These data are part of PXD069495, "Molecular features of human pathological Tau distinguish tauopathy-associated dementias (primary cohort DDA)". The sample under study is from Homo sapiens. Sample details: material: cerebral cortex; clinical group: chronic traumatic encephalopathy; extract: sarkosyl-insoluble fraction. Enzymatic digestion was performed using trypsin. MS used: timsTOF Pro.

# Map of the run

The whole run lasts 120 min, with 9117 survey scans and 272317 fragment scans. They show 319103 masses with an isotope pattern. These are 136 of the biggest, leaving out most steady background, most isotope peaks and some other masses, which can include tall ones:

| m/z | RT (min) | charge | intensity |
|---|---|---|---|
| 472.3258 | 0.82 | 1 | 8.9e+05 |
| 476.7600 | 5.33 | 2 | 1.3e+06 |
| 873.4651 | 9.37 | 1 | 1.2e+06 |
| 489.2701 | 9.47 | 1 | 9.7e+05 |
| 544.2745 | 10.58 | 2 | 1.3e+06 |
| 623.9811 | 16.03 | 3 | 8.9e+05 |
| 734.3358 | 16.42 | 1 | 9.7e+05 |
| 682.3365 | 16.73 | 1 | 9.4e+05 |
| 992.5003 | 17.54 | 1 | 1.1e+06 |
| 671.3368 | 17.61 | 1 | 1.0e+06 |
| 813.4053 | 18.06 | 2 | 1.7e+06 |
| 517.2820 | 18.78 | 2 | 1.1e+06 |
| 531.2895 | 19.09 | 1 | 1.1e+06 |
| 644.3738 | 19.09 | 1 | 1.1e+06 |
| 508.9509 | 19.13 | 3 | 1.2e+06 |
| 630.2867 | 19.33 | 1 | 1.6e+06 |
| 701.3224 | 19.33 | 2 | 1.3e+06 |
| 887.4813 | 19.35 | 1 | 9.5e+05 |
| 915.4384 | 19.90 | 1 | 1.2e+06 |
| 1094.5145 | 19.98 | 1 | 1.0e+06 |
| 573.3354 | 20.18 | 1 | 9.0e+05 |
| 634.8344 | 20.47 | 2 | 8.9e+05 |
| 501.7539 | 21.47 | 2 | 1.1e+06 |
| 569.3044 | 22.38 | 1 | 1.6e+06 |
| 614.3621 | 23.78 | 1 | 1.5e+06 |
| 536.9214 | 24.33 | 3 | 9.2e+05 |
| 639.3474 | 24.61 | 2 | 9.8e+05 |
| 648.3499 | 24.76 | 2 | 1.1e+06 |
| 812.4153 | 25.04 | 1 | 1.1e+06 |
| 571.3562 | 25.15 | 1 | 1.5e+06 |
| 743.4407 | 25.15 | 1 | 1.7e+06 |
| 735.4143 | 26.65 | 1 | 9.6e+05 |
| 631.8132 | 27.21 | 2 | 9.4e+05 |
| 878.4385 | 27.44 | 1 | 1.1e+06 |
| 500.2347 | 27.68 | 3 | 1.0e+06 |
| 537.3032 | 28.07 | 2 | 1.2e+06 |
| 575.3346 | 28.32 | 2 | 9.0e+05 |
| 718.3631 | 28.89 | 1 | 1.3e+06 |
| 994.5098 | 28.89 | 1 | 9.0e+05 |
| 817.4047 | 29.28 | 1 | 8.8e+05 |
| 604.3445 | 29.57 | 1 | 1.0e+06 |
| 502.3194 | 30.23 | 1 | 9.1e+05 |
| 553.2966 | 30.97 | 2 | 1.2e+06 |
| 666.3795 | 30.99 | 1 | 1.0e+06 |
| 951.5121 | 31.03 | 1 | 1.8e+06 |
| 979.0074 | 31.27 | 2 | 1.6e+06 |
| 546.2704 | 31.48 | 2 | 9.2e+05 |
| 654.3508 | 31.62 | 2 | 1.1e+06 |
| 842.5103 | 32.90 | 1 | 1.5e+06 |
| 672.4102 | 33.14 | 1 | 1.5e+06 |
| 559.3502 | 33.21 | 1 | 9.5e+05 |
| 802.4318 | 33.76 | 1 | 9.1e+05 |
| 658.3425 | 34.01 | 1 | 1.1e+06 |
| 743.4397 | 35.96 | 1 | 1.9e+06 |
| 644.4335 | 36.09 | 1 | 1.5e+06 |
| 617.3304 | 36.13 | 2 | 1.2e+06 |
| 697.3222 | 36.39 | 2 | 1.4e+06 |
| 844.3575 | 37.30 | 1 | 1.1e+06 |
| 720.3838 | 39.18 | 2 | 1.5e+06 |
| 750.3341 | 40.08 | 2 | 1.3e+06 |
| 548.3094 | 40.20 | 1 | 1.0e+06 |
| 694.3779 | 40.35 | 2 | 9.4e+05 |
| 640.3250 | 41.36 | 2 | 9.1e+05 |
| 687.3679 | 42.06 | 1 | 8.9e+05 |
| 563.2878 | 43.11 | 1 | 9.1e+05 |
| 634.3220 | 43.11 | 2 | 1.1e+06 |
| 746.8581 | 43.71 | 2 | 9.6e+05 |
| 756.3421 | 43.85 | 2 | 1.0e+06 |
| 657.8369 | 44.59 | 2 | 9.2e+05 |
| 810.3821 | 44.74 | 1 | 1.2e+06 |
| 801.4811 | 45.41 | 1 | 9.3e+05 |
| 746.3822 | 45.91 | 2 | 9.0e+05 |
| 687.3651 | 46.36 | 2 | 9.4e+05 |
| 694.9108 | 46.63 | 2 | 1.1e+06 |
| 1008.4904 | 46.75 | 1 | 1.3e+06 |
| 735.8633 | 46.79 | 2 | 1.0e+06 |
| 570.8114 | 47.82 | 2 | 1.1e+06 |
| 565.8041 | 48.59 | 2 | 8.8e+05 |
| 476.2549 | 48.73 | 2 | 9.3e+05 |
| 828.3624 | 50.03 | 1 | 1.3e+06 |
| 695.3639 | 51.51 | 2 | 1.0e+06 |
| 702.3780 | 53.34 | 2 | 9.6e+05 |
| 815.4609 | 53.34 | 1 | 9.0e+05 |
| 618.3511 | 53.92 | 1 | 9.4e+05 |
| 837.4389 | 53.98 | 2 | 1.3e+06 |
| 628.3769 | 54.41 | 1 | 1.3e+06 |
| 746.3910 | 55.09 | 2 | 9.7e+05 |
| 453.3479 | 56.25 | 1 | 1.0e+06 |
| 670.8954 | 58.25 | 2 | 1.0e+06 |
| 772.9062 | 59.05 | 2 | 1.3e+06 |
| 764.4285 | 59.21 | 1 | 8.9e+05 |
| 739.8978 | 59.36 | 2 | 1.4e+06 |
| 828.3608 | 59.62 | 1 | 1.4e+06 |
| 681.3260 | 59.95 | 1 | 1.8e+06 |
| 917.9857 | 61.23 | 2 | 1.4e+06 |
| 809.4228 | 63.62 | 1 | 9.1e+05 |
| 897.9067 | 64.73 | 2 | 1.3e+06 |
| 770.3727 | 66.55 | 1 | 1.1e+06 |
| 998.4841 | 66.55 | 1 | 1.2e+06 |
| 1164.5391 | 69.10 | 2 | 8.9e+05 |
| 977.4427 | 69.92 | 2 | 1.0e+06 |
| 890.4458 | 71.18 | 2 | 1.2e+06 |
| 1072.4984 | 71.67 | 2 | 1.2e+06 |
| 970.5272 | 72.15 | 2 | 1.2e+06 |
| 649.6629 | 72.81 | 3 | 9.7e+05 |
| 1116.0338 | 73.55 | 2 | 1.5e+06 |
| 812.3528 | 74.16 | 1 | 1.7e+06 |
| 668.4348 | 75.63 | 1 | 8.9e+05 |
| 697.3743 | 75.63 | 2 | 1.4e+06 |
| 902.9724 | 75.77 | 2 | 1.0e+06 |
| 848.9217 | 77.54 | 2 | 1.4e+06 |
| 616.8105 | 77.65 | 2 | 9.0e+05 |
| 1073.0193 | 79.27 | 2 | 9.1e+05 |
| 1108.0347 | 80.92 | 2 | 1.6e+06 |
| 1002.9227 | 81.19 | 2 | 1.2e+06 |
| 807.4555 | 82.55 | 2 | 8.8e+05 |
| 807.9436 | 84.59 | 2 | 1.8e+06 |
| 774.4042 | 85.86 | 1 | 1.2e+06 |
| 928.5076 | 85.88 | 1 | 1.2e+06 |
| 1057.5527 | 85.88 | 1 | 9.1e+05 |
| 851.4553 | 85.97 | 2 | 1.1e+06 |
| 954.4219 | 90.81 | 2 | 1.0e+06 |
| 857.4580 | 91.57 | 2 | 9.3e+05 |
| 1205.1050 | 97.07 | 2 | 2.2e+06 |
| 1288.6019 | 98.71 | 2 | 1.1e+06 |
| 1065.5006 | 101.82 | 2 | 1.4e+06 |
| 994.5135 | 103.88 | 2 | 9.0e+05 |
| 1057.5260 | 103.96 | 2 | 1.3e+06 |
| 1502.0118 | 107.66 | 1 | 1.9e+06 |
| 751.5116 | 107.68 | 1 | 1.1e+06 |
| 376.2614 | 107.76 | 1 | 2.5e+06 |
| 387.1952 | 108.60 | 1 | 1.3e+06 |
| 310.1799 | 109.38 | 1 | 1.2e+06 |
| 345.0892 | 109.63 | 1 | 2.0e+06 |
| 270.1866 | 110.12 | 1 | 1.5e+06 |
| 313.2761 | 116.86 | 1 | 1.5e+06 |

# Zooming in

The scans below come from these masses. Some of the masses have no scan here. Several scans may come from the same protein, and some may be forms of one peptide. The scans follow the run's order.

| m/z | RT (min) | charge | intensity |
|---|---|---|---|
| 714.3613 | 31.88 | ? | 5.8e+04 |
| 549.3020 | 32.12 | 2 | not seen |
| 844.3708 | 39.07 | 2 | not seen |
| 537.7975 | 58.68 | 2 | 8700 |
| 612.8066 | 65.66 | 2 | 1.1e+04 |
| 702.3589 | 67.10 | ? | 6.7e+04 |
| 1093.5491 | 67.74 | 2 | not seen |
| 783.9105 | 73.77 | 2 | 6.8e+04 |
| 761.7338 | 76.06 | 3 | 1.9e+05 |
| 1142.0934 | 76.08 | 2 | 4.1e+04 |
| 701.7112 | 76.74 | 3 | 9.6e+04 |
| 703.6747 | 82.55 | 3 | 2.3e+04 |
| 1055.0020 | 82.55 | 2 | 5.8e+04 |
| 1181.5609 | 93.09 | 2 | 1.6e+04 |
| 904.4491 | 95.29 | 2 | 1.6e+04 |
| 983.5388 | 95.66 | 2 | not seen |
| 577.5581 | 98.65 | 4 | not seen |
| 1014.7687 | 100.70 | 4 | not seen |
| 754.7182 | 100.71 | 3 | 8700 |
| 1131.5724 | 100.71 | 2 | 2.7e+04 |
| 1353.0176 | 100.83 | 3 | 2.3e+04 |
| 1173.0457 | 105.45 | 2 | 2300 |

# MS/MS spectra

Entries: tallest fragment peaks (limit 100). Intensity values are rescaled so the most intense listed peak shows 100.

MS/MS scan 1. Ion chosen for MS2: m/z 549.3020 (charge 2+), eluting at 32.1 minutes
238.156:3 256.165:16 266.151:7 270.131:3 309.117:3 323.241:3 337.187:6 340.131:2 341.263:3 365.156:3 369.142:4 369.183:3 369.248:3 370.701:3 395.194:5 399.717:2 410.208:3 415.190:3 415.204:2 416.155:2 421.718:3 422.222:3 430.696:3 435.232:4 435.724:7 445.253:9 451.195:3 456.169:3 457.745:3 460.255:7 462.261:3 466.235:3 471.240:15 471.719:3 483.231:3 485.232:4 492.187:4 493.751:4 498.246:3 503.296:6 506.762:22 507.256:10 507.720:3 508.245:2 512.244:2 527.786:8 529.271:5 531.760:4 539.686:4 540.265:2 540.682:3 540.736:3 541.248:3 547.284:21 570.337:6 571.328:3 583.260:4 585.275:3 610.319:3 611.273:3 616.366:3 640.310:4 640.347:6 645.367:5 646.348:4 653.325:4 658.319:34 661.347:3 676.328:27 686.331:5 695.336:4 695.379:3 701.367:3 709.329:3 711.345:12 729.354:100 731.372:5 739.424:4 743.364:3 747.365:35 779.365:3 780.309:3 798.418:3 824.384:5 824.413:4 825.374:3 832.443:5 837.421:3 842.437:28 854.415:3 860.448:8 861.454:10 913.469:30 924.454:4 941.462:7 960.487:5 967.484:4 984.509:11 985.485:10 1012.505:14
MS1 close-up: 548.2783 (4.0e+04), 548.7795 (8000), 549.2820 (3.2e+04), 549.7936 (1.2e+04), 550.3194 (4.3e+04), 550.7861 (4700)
Match: LAAIAE[-18.0106]SGVER (prob. 0.70); else LAAIAES[-18.0106]GVER (prob. 0.20)
Same sequence; the site is what is uncertain.
From: Proteasome subunit beta type-6 (PSMB6, P28072)
Peaks accounted for (best match): {"b3-H2O": 238.16, "b3": 256.17, "b4": 369.25, "y8^2+": 421.72, "y8^2+ isotope": 422.22, "y4": 460.26, "y5-H2O": 529.27, "y5": 547.28, "y6-H2O": 640.31, "y6": 658.32, "b8": 695.38, "y7-H2O": 711.35, "y7": 729.35, "y8-H2O": 824.41, "y8": 842.44, "y9": 913.47, "y10-NH3": 967.48, "y10": 984.51}

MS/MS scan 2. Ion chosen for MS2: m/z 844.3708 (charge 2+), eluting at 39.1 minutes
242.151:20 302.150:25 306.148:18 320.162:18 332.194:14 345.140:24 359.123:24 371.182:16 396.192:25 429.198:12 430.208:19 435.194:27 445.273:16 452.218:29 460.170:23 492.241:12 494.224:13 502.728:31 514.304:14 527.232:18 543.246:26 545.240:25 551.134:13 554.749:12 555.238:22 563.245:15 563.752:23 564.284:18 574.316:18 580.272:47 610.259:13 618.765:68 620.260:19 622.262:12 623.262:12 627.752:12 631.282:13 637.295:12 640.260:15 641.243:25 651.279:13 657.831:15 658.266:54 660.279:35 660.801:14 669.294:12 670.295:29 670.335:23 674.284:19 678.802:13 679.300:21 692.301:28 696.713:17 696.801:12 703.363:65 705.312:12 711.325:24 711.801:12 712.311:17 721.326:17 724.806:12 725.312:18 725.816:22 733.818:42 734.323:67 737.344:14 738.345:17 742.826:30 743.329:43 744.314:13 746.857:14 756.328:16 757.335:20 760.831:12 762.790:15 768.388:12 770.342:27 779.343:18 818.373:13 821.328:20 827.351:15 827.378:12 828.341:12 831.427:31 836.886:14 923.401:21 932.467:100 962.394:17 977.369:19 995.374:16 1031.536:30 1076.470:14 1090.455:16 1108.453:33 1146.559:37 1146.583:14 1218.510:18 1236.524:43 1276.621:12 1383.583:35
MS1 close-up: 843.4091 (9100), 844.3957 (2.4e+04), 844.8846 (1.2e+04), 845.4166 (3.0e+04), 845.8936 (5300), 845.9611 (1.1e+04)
Match: EGM[+15.9949]TKEEC[+71.0371]LQFTAN (prob. 0.99)
From: Proteasome subunit beta type-6 (PSMB6, P28072)
Peaks accounted for: {"int. FTA-H2O": 302.15, "int. FTA": 320.16, "y4-NH3": 435.19, "y4": 452.22, "b5-H2O": 545.24, "b5": 563.25, "y5": 580.27, "b10-NH3^2+": 610.26, "b10^2+": 618.77, "y11-NH3^2+": 669.29, "b6-H2O": 674.28, "b6": 692.30, "b12-H2O^2+": 733.82, "b12-NH3^2+": 734.32, "b12^2+": 742.83, "b12^2+ isotope": 743.33, "b7-CH4SO": 757.34, "b7": 821.33, "b8-H2O": 977.37, "b8": 995.37, "b9-H2O": 1090.46, "b9": 1108.45, "b10-H2O": 1218.51, "b10": 1236.52, "b11": 1383.58}

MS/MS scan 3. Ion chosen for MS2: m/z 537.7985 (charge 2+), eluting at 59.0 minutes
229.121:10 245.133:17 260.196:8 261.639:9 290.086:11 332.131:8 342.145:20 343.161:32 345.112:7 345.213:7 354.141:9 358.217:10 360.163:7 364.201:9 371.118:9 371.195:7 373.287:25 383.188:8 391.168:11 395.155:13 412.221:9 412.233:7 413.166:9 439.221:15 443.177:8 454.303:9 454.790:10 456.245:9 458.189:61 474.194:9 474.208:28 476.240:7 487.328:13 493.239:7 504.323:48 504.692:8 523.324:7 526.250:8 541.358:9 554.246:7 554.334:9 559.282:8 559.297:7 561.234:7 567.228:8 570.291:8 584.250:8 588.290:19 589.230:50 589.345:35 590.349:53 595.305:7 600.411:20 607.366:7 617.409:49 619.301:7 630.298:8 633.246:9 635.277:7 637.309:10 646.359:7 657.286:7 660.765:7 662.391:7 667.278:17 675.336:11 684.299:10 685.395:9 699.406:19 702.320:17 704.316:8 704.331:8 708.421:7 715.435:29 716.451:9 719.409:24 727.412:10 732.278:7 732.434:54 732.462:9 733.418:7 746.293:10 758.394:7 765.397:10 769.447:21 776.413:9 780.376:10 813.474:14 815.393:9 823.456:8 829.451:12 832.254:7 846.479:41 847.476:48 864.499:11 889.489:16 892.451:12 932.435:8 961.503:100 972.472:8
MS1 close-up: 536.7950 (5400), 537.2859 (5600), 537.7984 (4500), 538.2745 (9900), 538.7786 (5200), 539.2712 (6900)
Match: LDNDIMLIK (prob. 0.99)
From: Trypsin (P00761, Sus scrofa), a common contaminant
Peaks accounted for: {"b2": 229.12, "y2": 260.20, "b3": 343.16, "int. IML": 358.22, "int. DIM": 360.16, "y3": 373.29, "b4": 458.19, "y4": 504.32, "b5-NH3": 554.25, "y5": 617.41, "b6-H2O": 684.30, "b6": 702.32, "y6": 732.43, "b7": 815.39, "y7-NH3": 829.45, "y7": 846.48, "y8": 961.50}

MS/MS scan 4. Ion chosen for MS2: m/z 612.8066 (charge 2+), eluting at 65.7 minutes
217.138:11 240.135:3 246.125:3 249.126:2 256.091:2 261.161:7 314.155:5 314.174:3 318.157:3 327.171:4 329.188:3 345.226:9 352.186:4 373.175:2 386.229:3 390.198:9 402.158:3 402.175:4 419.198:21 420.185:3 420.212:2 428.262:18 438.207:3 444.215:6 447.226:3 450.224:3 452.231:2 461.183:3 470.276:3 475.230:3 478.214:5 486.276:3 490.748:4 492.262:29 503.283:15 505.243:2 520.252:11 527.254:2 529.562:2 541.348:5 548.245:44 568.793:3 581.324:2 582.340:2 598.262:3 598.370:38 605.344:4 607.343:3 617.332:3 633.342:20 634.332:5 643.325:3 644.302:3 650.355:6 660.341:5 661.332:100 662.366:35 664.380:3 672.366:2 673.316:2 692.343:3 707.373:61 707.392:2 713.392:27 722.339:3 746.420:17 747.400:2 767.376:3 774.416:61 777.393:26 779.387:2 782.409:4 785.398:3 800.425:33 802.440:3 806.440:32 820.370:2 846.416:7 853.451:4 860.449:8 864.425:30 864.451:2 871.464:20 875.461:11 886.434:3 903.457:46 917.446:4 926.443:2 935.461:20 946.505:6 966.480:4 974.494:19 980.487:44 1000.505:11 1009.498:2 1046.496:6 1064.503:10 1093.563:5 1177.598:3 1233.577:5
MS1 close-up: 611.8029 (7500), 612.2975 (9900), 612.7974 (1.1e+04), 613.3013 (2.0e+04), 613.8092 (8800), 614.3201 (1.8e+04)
Match: MIC[+71.0371]VGFLEGGK (prob. 0.99)
From: Trypsin (P00761, Sus scrofa), a common contaminant
Peaks accounted for: {"a2": 217.14, "y4-NH3": 373.18, "y4": 390.20, "y9^2+": 490.75, "y5": 503.28, "y6": 650.36, "y7": 707.37, "b6": 722.34, "y8": 806.44, "y9": 980.49, "y10": 1093.56}

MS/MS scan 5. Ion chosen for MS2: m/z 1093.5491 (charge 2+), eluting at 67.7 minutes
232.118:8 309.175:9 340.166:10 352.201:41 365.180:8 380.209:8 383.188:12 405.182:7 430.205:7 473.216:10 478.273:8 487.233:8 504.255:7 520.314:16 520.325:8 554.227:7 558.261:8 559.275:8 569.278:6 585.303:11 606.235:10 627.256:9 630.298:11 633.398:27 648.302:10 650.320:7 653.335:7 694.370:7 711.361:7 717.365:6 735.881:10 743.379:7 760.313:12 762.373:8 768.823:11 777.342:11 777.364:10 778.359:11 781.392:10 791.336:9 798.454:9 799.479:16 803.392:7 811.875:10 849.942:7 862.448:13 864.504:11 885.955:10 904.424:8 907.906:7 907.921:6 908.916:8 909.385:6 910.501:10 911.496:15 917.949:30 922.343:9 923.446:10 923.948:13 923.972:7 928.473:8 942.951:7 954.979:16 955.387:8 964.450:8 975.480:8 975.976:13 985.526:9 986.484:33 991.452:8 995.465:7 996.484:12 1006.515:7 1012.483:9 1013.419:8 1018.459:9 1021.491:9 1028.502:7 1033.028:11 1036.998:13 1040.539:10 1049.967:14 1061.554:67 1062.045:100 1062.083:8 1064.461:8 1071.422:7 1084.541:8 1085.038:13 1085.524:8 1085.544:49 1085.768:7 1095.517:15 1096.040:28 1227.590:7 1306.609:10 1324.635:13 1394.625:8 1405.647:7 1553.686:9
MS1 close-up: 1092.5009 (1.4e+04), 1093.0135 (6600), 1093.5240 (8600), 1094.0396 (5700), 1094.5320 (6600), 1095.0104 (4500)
Match: ITHPNFNGNTLDNDIM[+15.9949]LIK (prob. 0.80)
From: Trypsin (P00761, Sus scrofa), a common contaminant, if the peptide is right
Peaks accounted for: {"b3": 352.20, "y4": 520.31, "y5": 633.40, "y11^2+": 653.34, "b14^2+": 777.34, "y14-H2O^2+": 803.39, "y16-CH4SO^2+": 885.96, "y16^2+": 917.95, "y17^2+": 986.48, "b9": 995.47, "y18-NH3^2+": 1028.50, "y18^2+": 1037.00, "parent-H2O^2+": 1084.54, "parent-NH3^2+": 1085.04, "b12-H2O": 1306.61, "b12": 1324.64, "b14": 1553.69}

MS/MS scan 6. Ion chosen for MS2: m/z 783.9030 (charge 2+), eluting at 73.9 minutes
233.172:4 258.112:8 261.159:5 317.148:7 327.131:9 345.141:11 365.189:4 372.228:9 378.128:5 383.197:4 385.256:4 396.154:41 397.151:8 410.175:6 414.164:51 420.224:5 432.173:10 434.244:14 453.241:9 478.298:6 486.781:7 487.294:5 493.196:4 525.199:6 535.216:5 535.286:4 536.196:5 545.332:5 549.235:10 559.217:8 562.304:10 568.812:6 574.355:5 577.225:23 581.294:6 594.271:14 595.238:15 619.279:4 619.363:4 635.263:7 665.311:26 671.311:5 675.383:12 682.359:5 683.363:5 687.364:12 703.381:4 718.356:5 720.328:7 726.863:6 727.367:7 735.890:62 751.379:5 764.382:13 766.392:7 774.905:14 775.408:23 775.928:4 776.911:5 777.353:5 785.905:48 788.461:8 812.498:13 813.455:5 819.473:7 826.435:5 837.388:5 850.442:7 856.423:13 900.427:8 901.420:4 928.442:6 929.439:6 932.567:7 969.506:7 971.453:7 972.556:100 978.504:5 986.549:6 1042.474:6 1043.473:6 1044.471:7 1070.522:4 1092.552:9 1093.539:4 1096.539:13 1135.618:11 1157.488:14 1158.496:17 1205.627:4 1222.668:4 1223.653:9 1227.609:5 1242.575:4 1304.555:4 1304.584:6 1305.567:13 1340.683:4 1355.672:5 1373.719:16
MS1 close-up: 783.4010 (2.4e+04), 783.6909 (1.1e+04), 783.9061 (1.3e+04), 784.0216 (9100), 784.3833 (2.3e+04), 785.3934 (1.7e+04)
Match: [+26.0157]-SSGSSYPSLLQC[+71.0371]LK (prob. 0.80)
From: Trypsin (P00761, Sus scrofa), a common contaminant, if the peptide is right
Peaks accounted for: {"b3": 258.11, "a4": 317.15, "b4-H2O": 327.13, "b4": 345.14, "b5-H2O": 414.16, "b5": 432.17, "y3": 434.24, "y8^2+": 486.78, "y4": 562.30, "b6-H2O": 577.23, "b6": 595.24, "y5": 675.38, "y13-H2O^2+": 718.36, "y13^2+": 727.37, "parent-H2O^2+": 774.91, "parent-H2O^2+ isotope": 775.41, "y6": 788.46, "y8": 972.56, "y9": 1135.62, "y10-NH3": 1205.63, "y10": 1222.67}

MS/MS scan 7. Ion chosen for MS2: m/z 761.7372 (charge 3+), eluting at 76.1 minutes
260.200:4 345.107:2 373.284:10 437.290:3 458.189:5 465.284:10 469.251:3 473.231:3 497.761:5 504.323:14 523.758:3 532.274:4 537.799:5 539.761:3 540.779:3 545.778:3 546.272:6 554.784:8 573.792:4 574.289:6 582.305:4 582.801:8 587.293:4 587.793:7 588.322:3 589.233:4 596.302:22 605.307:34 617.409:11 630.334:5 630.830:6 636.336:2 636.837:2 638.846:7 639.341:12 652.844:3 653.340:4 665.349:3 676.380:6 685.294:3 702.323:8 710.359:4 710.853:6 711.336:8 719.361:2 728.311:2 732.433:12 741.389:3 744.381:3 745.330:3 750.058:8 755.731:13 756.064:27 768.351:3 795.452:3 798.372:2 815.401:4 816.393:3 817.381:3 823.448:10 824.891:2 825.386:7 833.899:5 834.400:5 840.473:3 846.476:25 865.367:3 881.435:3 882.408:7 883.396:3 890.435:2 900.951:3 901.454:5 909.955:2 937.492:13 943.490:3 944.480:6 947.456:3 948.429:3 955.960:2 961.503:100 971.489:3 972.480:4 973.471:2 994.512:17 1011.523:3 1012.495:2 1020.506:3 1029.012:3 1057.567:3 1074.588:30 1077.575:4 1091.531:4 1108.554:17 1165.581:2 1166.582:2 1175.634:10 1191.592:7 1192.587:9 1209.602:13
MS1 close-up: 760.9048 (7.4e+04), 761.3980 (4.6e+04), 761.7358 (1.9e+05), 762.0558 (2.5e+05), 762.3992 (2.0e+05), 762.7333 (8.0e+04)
Relative to scan 3, the neutral mass is about 1208.61 Da heavier. Shared peaks include scan 3's y2, y3, y4, y5, y6, y7 and y8.
Match: IITHPNFNGNTLDNDIMLIK (prob. 0.99)
From: Trypsin (P00761, Sus scrofa), a common contaminant
Peaks accounted for: {"y2": 260.20, "int. DND": 345.11, "y3": 373.28, "a4": 437.29, "int. LDND": 458.19, "b4": 465.28, "b8^2+": 469.25, "b9^2+": 497.76, "y4": 504.32, "y9^2+": 537.80, "b10-H2O^2+": 545.78, "b10-NH3^2+": 546.27, "b10^2+": 554.78, "y10^2+": 588.32, "b11-H2O^2+": 596.30, "b11^2+": 605.31, "y5": 617.41, "y11-H2O^2+": 636.34, "y11-NH3^2+": 636.84, "b12-H2O^2+": 652.84, "b12-NH3^2+": 653.34, "y12-NH3^2+": 665.35, "b6": 676.38, "b13-H2O^2+": 710.36, "b13-NH3^2+": 710.85, "b13^2+": 719.36, "y6": 732.43, "parent-H2O^3+": 755.73, "parent-NH3^3+": 756.06, "a7": 795.45, "b7": 823.45, "b15-H2O^2+": 824.89, "b15-NH3^2+": 825.39, "b15^2+": 833.90, "b15^2+ isotope": 834.40, "y7": 846.48, "b16-H2O^2+": 881.44, "b16^2+": 890.44, "y16-H2O^2+": 900.95, "y16-NH3^2+": 901.45, "y16^2+": 909.96, "b8": 937.49, "y8-H2O": 943.49, "y8-NH3": 944.48, "b17-NH3^2+": 947.46, "b17^2+": 955.96, "y8": 961.50, "b9": 994.51, "b18^2+": 1012.50, "y18-NH3^2+": 1020.51, "y18^2+": 1029.01, "y9-NH3": 1057.57, "y9": 1074.59, "b10-NH3": 1091.53, "b10": 1108.55, "y10": 1175.63, "b11-H2O": 1191.59, "b11-NH3": 1192.59, "b11": 1209.60}

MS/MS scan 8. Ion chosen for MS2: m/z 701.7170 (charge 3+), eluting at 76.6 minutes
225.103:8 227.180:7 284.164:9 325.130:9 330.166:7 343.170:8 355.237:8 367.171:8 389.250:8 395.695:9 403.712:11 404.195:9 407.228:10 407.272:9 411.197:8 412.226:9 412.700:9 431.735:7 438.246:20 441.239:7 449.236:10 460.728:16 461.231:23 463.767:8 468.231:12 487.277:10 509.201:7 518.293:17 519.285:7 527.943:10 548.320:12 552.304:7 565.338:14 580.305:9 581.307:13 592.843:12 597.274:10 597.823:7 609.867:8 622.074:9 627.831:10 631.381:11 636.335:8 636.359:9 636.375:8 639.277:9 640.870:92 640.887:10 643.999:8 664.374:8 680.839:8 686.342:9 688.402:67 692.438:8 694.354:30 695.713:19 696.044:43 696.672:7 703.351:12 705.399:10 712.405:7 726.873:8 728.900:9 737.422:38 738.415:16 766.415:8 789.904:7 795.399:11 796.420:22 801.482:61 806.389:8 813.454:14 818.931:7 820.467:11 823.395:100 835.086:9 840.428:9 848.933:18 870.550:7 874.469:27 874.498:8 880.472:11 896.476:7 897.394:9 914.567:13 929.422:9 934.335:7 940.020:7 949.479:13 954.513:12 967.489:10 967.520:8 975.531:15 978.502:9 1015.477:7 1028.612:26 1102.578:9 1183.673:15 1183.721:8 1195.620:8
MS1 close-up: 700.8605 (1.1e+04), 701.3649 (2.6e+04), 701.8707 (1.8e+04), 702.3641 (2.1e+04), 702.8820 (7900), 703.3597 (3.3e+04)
Match: HSIELNEPPLVHTAASLFK (prob. 0.99)
From: Proteasome subunit beta type-6 (PSMB6, P28072)
Peaks accounted for: {"b2": 225.10, "int. SIE": 330.17, "y3": 407.27, "b8^2+": 460.73, "y9^2+": 487.28, "int. PLVHT": 548.32, "y5": 565.34, "b5": 580.31, "y6": 636.38, "y12^2+": 640.87, "b6": 694.35, "parent-H2O^3+": 695.71, "parent-NH3^3+": 696.04, "y13^2+": 705.40, "y7": 737.42, "a7": 795.40, "b15-H2O^2+": 796.42, "b7": 823.40, "b16-NH3^2+": 840.43, "b16^2+": 848.93, "y8": 874.47, "b17-H2O^2+": 896.48, "y17^2+": 940.02, "y11": 1183.67}

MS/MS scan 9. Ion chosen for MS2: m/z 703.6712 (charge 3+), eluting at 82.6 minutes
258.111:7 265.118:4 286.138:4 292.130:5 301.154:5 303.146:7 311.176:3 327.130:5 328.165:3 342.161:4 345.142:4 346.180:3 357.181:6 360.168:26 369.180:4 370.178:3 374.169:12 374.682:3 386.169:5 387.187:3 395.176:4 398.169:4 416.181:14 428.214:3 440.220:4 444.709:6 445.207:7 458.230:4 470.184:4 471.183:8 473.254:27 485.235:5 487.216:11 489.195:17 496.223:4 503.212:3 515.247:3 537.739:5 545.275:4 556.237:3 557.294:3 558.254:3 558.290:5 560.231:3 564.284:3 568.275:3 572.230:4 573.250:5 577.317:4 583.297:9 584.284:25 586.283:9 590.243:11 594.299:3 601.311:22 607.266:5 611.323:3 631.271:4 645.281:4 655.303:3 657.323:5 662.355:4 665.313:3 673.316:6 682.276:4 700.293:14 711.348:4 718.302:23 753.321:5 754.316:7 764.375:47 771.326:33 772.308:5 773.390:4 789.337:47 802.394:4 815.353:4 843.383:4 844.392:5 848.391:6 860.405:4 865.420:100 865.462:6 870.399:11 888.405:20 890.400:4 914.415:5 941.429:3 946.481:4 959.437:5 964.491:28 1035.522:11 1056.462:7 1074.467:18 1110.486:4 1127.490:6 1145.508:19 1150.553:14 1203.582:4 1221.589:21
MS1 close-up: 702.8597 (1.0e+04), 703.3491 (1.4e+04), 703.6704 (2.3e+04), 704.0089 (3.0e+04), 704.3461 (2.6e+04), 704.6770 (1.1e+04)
Match: SGSAADTQAVADAVTYQLGFH (prob. 0.99)
From: Proteasome subunit beta type-6 (PSMB6, P28072)
Peaks accounted for: {"int. AAD": 258.11, "int. TY": 265.12, "int. VAD": 286.14, "int. YQ": 292.13, "y5^2+": 301.15, "y2": 303.15, "int. DTQ-H2O": 327.13, "int. DTQ": 345.14, "y3": 360.17, "b5": 374.17, "int. DAVT": 387.19, "int. ADTQ": 416.18, "b6-H2O": 471.18, "y4": 473.25, "b6": 489.20, "b7-H2O": 572.23, "y5-NH3": 584.28, "b7": 590.24, "y5": 601.31, "b8-H2O": 700.29, "b8": 718.30, "y6": 764.38, "b9-H2O": 771.33, "b9-NH3": 772.31, "b9": 789.34, "y15-NH3^2+": 802.39, "y7-NH3": 848.39, "y7": 865.42, "b10-H2O": 870.40, "b10": 888.41, "b11-H2O": 941.43, "y8-H2O": 946.48, "b11": 959.44, "y8": 964.49, "y9": 1035.52, "b12-H2O": 1056.46, "b12": 1074.47, "b13-H2O": 1127.49, "b13": 1145.51, "y10": 1150.55, "y11-H2O": 1203.58, "y11": 1221.59}

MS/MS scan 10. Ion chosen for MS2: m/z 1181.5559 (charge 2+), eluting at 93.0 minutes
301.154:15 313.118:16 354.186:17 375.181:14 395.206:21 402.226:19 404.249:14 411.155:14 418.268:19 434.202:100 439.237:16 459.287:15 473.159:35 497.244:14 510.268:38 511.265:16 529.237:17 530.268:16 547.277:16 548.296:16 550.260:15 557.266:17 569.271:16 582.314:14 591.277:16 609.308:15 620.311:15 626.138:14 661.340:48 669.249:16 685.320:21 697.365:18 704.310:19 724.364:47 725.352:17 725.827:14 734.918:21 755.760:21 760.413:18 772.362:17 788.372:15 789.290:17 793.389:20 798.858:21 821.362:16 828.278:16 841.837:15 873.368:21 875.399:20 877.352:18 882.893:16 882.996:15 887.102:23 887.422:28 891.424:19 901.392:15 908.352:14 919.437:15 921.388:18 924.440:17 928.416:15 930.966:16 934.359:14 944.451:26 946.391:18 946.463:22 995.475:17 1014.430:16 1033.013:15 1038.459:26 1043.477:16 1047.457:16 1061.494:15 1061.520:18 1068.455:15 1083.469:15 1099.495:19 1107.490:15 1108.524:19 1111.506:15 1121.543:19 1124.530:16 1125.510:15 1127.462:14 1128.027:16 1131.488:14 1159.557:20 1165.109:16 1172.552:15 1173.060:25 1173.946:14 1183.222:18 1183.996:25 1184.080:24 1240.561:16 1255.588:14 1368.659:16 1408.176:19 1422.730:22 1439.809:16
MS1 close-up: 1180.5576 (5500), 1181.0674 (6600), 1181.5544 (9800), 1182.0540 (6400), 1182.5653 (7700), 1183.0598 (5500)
Match: QSFAIGGSGSSYIYGYVDATYR (prob. 0.90)
From: Proteasome subunit beta type-6 (PSMB6, P28072)
Peaks accounted for: {"b4": 434.20, "y3": 439.24, "y4": 510.27, "b5-NH3": 530.27, "b5": 547.28, "b7": 661.34, "y6": 724.36, "b9-NH3": 788.37, "y14-H2O^2+": 798.86, "b10-NH3": 875.40, "y7": 887.42, "y8": 944.45, "y9": 1107.49, "y21-H2O^2+": 1108.52, "parent-H2O^2+": 1172.55, "parent-NH3^2+": 1173.06, "b13": 1255.59}

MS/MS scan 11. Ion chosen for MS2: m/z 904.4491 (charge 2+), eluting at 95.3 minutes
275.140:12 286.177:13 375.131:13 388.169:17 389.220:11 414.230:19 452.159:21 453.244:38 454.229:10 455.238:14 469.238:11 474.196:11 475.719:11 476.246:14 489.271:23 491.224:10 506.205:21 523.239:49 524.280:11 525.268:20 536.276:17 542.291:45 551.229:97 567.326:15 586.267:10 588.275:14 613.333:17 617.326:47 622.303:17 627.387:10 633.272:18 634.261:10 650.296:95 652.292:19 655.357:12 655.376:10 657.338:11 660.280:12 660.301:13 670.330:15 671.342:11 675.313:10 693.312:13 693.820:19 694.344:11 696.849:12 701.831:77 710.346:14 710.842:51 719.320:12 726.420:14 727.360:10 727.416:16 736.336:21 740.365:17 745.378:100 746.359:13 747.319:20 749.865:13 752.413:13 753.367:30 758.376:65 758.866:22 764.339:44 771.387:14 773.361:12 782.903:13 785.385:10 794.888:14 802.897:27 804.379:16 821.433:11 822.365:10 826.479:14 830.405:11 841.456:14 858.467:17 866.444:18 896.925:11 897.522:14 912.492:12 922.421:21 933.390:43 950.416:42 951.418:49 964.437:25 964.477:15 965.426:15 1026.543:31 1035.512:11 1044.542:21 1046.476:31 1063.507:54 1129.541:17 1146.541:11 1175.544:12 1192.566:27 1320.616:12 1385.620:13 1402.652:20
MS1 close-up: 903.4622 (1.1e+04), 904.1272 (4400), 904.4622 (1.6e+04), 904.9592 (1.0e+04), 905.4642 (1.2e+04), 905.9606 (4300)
Match: VC[+71.0371]NYVNWIQQTIAAN (prob. 0.99)
From: Trypsin (P00761, Sus scrofa), a common contaminant
Peaks accounted for: {"y3": 275.14, "int. TIA": 286.18, "b3": 388.17, "int. C[+71.0371]NY": 452.16, "y5": 489.27, "int. NYVN": 491.22, "b4": 551.23, "y6": 617.33, "a5": 622.30, "b5-NH3": 633.27, "b5": 650.30, "y7-H2O": 727.36, "y7": 745.38, "b6-NH3": 747.32, "b6": 764.34, "y8-NH3": 841.46, "y8": 858.47, "a7": 922.42, "b7-NH3": 933.39, "b7": 950.42, "b7 isotope": 951.42, "y9-H2O": 1026.54, "a8": 1035.51, "y9": 1044.54, "b8-NH3": 1046.48, "b8": 1063.51, "b11-H2O": 1402.65}

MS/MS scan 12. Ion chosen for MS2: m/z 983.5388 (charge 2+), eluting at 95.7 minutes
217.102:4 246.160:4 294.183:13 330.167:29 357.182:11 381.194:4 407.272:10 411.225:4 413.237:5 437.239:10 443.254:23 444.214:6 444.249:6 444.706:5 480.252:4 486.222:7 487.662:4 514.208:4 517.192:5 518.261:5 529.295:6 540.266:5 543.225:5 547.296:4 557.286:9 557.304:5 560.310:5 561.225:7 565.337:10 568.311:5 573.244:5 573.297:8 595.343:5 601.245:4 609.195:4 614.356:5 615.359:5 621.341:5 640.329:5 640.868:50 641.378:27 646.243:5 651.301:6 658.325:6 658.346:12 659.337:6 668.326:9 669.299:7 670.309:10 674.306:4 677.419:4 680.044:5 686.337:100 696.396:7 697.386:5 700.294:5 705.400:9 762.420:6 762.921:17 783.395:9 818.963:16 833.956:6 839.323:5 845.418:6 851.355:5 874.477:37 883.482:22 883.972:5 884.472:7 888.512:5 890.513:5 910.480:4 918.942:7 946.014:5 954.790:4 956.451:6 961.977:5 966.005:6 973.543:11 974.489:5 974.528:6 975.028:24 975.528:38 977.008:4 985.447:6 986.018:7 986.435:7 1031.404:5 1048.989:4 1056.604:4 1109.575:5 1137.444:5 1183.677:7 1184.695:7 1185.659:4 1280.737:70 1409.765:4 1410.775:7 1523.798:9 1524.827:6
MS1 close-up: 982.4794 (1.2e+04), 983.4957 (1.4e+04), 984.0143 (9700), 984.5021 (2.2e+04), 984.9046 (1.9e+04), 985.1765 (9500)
Against scan 8, this peptide measures about 137.07 Da lighter. Shared peaks include scan 8's y3, y5, y8, y11, y12^2+ and y13^2+. Shifted by that mass: that scan's b6 to 557.29 (b5 here), b7 to 686.34 (b6 here).
Match: SIELNEPPLVHTAASLFK (prob. 0.99)
From: Proteasome subunit beta type-6 (PSMB6, P28072)
Peaks accounted for: {"y2": 294.18, "b3": 330.17, "y3": 407.27, "int. EPPL": 437.24, "b4": 443.25, "int. ELNE": 486.22, "b5-NH3": 540.27, "b5": 557.29, "y5": 565.34, "y12^2+": 640.87, "a6": 658.35, "b6-H2O": 668.33, "b6-NH3": 669.30, "b6": 686.34, "y13-H2O^2+": 696.40, "y13^2+": 705.40, "y14^2+": 762.42, "b7": 783.40, "y15^2+": 818.96, "y8": 874.48, "y16^2+": 883.48, "b17^2+": 910.48, "y9": 973.54, "parent-H2O^2+": 974.53, "parent-NH3^2+": 975.03, "b9-H2O": 975.53, "y11": 1183.68, "y12": 1280.74, "y13": 1409.77, "y13 isotope": 1410.78, "y14": 1523.80}

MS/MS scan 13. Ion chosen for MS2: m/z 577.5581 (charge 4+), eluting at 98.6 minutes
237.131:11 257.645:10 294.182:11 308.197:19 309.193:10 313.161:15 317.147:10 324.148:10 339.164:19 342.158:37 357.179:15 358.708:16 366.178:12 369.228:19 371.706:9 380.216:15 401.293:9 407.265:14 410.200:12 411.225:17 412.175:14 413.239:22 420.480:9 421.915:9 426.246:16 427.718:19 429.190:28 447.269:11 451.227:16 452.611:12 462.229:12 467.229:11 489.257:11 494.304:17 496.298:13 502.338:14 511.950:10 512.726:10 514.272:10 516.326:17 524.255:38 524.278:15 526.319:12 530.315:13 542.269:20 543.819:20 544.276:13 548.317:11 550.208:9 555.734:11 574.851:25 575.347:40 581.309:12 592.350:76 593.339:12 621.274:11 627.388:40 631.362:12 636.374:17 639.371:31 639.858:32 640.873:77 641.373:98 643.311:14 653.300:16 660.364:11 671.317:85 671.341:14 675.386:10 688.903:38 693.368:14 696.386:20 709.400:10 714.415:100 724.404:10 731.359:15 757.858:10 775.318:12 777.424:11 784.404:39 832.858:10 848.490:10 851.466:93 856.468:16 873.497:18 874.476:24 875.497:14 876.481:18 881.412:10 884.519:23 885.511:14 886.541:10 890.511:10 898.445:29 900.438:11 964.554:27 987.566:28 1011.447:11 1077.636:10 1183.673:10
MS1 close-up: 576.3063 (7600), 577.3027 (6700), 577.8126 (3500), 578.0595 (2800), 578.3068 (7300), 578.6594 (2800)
Compared with scan 8, the neutral mass is about 204.07 Da heavier. Recurring here: that scan's y3, y6, y8, y11 and y12^2+. Shifted by that mass: scan 8's b6 to 898.45 (b8 here).
Match: GFHSIELNEPPLVHTAASLFK (prob. 0.99)
From: Proteasome subunit beta type-6 (PSMB6, P28072)
Peaks accounted for: {"y2": 294.18, "int. PPL": 308.20, "b3-H2O": 324.15, "b3": 342.16, "int. ELN": 357.18, "y3": 407.27, "b4": 429.19, "int. HSIE": 467.23, "y4": 494.30, "b5-H2O": 524.26, "b14^3+": 524.28, "b5": 542.27, "y10^2+": 543.82, "y5-NH3": 548.32, "y11^2+": 592.35, "y6": 636.37, "y12^2+": 640.87, "y12^2+ isotope": 641.37, "b6-H2O": 653.30, "b6": 671.32, "y13-H2O^2+": 696.39, "b7": 784.40, "y8-H2O": 856.47, "y8": 874.48, "b8-NH3": 881.41, "b8": 898.45, "y11": 1183.67}

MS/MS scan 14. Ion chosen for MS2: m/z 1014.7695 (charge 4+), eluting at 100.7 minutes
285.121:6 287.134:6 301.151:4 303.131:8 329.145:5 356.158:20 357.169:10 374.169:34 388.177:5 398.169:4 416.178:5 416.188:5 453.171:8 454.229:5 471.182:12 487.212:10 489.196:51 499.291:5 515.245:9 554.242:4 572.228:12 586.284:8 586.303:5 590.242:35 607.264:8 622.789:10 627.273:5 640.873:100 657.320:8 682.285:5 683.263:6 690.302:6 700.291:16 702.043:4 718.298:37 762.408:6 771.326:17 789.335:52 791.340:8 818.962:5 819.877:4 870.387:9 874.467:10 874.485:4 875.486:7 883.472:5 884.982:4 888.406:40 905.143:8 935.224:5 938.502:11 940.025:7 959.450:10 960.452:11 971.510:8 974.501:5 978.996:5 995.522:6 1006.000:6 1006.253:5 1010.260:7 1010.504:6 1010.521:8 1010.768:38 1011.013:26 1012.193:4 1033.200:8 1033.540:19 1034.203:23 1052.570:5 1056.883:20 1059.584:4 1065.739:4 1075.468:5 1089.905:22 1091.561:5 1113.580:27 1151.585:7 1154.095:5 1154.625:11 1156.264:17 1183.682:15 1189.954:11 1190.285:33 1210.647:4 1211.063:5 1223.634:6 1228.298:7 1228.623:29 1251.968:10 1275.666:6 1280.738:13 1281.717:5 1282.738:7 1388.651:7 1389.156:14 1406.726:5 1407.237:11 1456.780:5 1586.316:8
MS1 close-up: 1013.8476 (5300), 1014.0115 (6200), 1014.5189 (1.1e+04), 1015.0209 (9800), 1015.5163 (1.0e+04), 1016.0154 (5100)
Against scan 13, this peptide measures about 1748.85 Da heavier. Recurring here: that scan's y8, y11 and y12^2+.
Match: SGSAADTQAVADAVTYQLGFHSIELNEPPLVHTAASLFK (prob. 0.99)
From: Proteasome subunit beta type-6 (PSMB6, P28072)
Peaks accounted for: {"b4-H2O": 285.12, "int. GSAA": 287.13, "int. TQA": 301.15, "b4": 303.13, "b5-H2O": 356.16, "b5": 374.17, "int. ADTQ": 416.18, "int. LNEP": 454.23, "b6-H2O": 471.18, "b6": 489.20, "b7-H2O": 572.23, "b7": 590.24, "y12^2+": 640.87, "a8": 690.30, "b8-H2O": 700.29, "b8": 718.30, "y14^2+": 762.41, "b9-H2O": 771.33, "b9": 789.34, "y15^2+": 818.96, "b10-H2O": 870.39, "y16-H2O^2+": 874.47, "y8": 874.49, "y16^2+": 883.47, "b10": 888.41, "y17^2+": 940.03, "b11": 959.45, "b11 isotope": 960.45, "parent-H2O^4+": 1010.26, "parent-NH3^4+": 1010.50, "y28^3+": 1033.20, "y28^3+ isotope": 1033.54, "y29^3+": 1056.88, "y30^3+": 1089.91, "y31^3+": 1113.58, "y21^2+": 1154.10, "y32^3+": 1156.26, "y11": 1183.68, "y33^3+": 1189.95, "y33^3+ isotope": 1190.29, "y22^2+": 1210.65, "y34^3+": 1228.30, "y34^3+ isotope": 1228.62, "y35^3+": 1251.97, "y36^3+": 1275.67, "y12": 1280.74, "b27^2+": 1388.65, "b27^2+ isotope": 1389.16, "y25^2+": 1406.73, "y25^2+ isotope": 1407.24}

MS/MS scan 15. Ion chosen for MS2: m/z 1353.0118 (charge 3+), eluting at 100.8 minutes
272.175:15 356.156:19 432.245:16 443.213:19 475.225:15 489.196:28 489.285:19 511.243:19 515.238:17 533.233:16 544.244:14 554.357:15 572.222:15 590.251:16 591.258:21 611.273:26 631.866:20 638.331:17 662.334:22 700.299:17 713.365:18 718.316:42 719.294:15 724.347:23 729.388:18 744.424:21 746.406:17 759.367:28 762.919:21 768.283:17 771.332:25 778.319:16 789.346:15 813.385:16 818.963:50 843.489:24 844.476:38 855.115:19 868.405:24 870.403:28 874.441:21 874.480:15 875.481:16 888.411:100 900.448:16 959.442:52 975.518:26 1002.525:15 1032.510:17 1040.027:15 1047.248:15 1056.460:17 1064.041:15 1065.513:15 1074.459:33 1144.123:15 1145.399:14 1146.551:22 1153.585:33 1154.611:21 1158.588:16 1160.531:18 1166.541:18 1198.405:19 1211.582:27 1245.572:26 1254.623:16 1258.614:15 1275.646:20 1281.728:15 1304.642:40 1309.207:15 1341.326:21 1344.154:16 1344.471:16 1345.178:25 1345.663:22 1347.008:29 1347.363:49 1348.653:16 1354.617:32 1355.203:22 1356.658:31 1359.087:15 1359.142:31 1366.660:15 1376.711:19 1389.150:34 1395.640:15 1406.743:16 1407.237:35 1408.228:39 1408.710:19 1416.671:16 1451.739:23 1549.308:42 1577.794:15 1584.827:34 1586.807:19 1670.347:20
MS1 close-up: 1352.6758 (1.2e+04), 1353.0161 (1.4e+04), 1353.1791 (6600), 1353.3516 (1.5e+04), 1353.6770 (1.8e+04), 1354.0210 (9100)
Match: SGSAADTQAVADAVTYQLGFHSIELNEPPLVHTAASLFK isolated at M+1 (prob. 0.30); else SGSAADTQAVADAVTYQLGFHSIELN[+0.9840]EPPLVHTAASLFK (prob. 0.05)
From: Proteasome subunit beta type-6 (PSMB6, P28072), if the peptide is right
Peaks accounted for (best match): {"b5-H2O": 356.16, "b6": 489.20, "b7": 590.25, "b7 isotope": 591.26, "y12-H2O^2+": 631.87, "b8-H2O": 700.30, "b9-H2O": 771.33, "b9": 789.35, "y15^2+": 818.96, "b10-H2O": 870.40, "y8": 874.48, "y8 isotope": 875.48, "b10": 888.41, "b11": 959.44, "b12-H2O": 1056.46, "b12": 1074.46, "b25-NH3^2+": 1258.61, "parent-NH3^3+": 1347.01, "y25^2+": 1406.74, "y25^2+ isotope": 1407.24, "y28^2+": 1549.31, "y29^2+": 1584.83}

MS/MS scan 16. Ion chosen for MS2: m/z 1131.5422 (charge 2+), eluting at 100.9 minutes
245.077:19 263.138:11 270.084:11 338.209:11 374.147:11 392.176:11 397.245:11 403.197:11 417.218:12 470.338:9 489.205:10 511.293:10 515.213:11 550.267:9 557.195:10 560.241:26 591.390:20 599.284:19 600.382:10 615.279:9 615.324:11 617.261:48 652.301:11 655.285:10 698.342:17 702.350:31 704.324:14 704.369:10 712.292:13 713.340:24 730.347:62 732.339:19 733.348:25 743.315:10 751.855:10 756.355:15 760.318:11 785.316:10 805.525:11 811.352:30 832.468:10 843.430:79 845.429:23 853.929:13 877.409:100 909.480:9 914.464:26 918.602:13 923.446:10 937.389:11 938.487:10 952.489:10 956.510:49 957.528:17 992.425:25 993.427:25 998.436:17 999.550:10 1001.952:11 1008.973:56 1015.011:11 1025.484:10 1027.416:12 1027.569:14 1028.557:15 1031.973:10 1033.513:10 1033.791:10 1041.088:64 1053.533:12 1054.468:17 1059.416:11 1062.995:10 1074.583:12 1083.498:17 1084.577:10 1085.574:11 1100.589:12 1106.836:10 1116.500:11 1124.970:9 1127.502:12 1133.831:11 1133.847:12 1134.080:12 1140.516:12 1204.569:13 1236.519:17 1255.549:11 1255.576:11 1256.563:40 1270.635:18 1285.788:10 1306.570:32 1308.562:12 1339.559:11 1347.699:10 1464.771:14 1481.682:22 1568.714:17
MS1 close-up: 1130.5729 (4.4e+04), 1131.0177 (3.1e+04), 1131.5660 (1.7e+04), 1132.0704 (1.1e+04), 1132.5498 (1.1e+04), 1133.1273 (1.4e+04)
Match: EDLMAGIIIAGWDPQEGGQVY (prob. 0.95); else DELMAGIIIAGWDPQEGGQVY (prob. 0.05)
The order of two neighbouring residues is in doubt.
From: Proteasome subunit beta type-6 (PSMB6, P28072)
Peaks accounted for (best match): {"b2": 245.08, "y2-H2O": 263.14, "y3-NH3": 392.18, "b4": 489.21, "b5": 560.24, "b6": 617.26, "y6": 652.30, "a7": 702.35, "b7": 730.35, "b8": 843.43, "y8": 877.41, "b9-H2O": 938.49, "b9": 956.51, "y9": 992.43, "y9 isotope": 993.43, "a10": 999.55, "b10": 1027.57, "b11": 1084.58, "b11 isotope": 1085.57, "b12": 1270.64, "y12": 1306.57}

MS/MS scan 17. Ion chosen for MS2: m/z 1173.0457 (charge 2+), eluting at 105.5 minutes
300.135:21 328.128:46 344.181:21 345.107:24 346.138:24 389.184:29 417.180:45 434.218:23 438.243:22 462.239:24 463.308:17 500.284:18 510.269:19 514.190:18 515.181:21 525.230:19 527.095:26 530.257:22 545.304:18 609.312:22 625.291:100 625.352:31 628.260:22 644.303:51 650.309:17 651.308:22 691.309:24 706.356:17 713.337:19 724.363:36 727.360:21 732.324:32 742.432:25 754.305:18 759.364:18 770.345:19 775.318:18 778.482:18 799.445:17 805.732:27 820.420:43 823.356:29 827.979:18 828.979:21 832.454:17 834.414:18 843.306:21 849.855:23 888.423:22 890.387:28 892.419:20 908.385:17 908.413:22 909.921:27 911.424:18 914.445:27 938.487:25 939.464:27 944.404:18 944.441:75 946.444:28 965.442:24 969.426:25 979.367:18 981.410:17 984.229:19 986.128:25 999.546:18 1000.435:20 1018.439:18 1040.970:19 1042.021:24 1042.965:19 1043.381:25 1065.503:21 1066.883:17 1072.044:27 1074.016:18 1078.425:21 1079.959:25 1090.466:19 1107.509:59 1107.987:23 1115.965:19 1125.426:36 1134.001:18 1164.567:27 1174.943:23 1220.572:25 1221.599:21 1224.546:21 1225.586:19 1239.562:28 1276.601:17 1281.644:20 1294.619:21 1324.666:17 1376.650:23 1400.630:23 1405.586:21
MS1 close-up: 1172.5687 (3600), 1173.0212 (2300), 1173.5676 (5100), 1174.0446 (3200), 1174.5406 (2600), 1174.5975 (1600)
Against scan 10, the neutral mass is about 17.02 Da lighter. Shared peaks include scan 10's y4, y6, y8 and y9. Shifted by that mass: scan 10's b4 to 417.18, b5 to 530.26, b7 to 644.30.
Match: [-17.0265]-QSFAIGGSGSSYIYGYVDATYR (prob. 0.99)
From: Proteasome subunit beta type-6 (PSMB6, P28072)
Peaks accounted for: {"b3-H2O": 328.13, "b3": 346.14, "a4": 389.18, "b4": 417.18, "y4": 510.27, "b5": 530.26, "y5": 625.29, "b7": 644.30, "y6-H2O": 706.36, "b8-H2O": 713.34, "y6": 724.36, "b9-H2O": 770.35, "y17^2+": 908.41, "b11-H2O": 944.40, "y8": 944.44, "y20-NH3^2+": 1065.50, "y20^2+": 1074.02, "y9-NH3": 1090.47, "y9": 1107.51, "y10": 1220.57}

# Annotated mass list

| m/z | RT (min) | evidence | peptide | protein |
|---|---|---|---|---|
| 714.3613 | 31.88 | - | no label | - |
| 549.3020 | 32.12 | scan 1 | LAAIAE[-18.0106]SGVER (site uncertain) | PSMB6 |
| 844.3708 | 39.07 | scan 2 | EGM[+15.9949]TKEEC[+71.0371]LQFTAN | PSMB6 |
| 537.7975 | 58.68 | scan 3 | LDNDIMLIK | Trypsin (P00761) of Sus scrofa, a contaminant |
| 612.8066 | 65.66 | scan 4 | MIC[+71.0371]VGFLEGGK | Trypsin (P00761) of Sus scrofa, a contaminant |
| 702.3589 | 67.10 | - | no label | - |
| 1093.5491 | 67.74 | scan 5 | ITHPNFNGNTLDNDIM[+15.9949]LIK (uncertain) | Trypsin (P00761) of Sus scrofa, a contaminant, if the peptide is right |
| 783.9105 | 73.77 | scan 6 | [+26.0157]-SSGSSYPSLLQC[+71.0371]LK (uncertain) | Trypsin (P00761) of Sus scrofa, a contaminant, if the peptide is right |
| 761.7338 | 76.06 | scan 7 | IITHPNFNGNTLDNDIMLIK | Trypsin (P00761) of Sus scrofa, a contaminant |
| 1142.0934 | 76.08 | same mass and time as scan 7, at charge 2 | IITHPNFNGNTLDNDIMLIK | Trypsin (P00761) of Sus scrofa, a contaminant |
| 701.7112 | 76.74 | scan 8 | HSIELNEPPLVHTAASLFK | PSMB6 |
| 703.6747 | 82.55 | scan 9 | SGSAADTQAVADAVTYQLGFH | PSMB6 |
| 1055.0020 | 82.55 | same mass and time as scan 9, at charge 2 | SGSAADTQAVADAVTYQLGFH | PSMB6 |
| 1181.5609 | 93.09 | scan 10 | QSFAIGGSGSSYIYGYVDATYR | PSMB6 |
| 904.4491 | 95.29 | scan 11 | VC[+71.0371]NYVNWIQQTIAAN | Trypsin (P00761) of Sus scrofa, a contaminant |
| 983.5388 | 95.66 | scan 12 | SIELNEPPLVHTAASLFK | PSMB6 |
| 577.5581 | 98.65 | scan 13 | GFHSIELNEPPLVHTAASLFK | PSMB6 |
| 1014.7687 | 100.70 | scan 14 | SGSAADTQAVADAVTYQLGFHSIELNEPPLVHTAASLFK | PSMB6 |
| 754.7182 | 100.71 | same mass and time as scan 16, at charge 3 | EDLMAGIIIAGWDPQEGGQVY | PSMB6 |
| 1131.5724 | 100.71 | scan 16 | EDLMAGIIIAGWDPQEGGQVY | PSMB6 |
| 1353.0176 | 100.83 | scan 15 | SGSAADTQAVADAVTYQLGFHSIELNEPPLVHTAASLFK isolated at M+1 (only a guess) | PSMB6, if the peptide is right |
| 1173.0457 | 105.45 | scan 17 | [-17.0265]-QSFAIGGSGSSYIYGYVDATYR | PSMB6 |

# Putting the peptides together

- Scans 1, 2, 8, 9, 10, 12, 13, 14, 16 and 17: 9 peptides of Proteasome subunit beta type-6 (PSMB6, P28072). These scans cover residues 80-118, 126-146, 157-192 and 210-220 of its 239 residues. Scan 15 may belong here too.
- Scans 3, 4, 7 and 11: 4 peptides of Trypsin (P00761, Sus scrofa), a common contaminant. These scans cover residues 78-97, 168-178 and 217-231 of its 231 residues. Scans 5 and 6 may belong here too.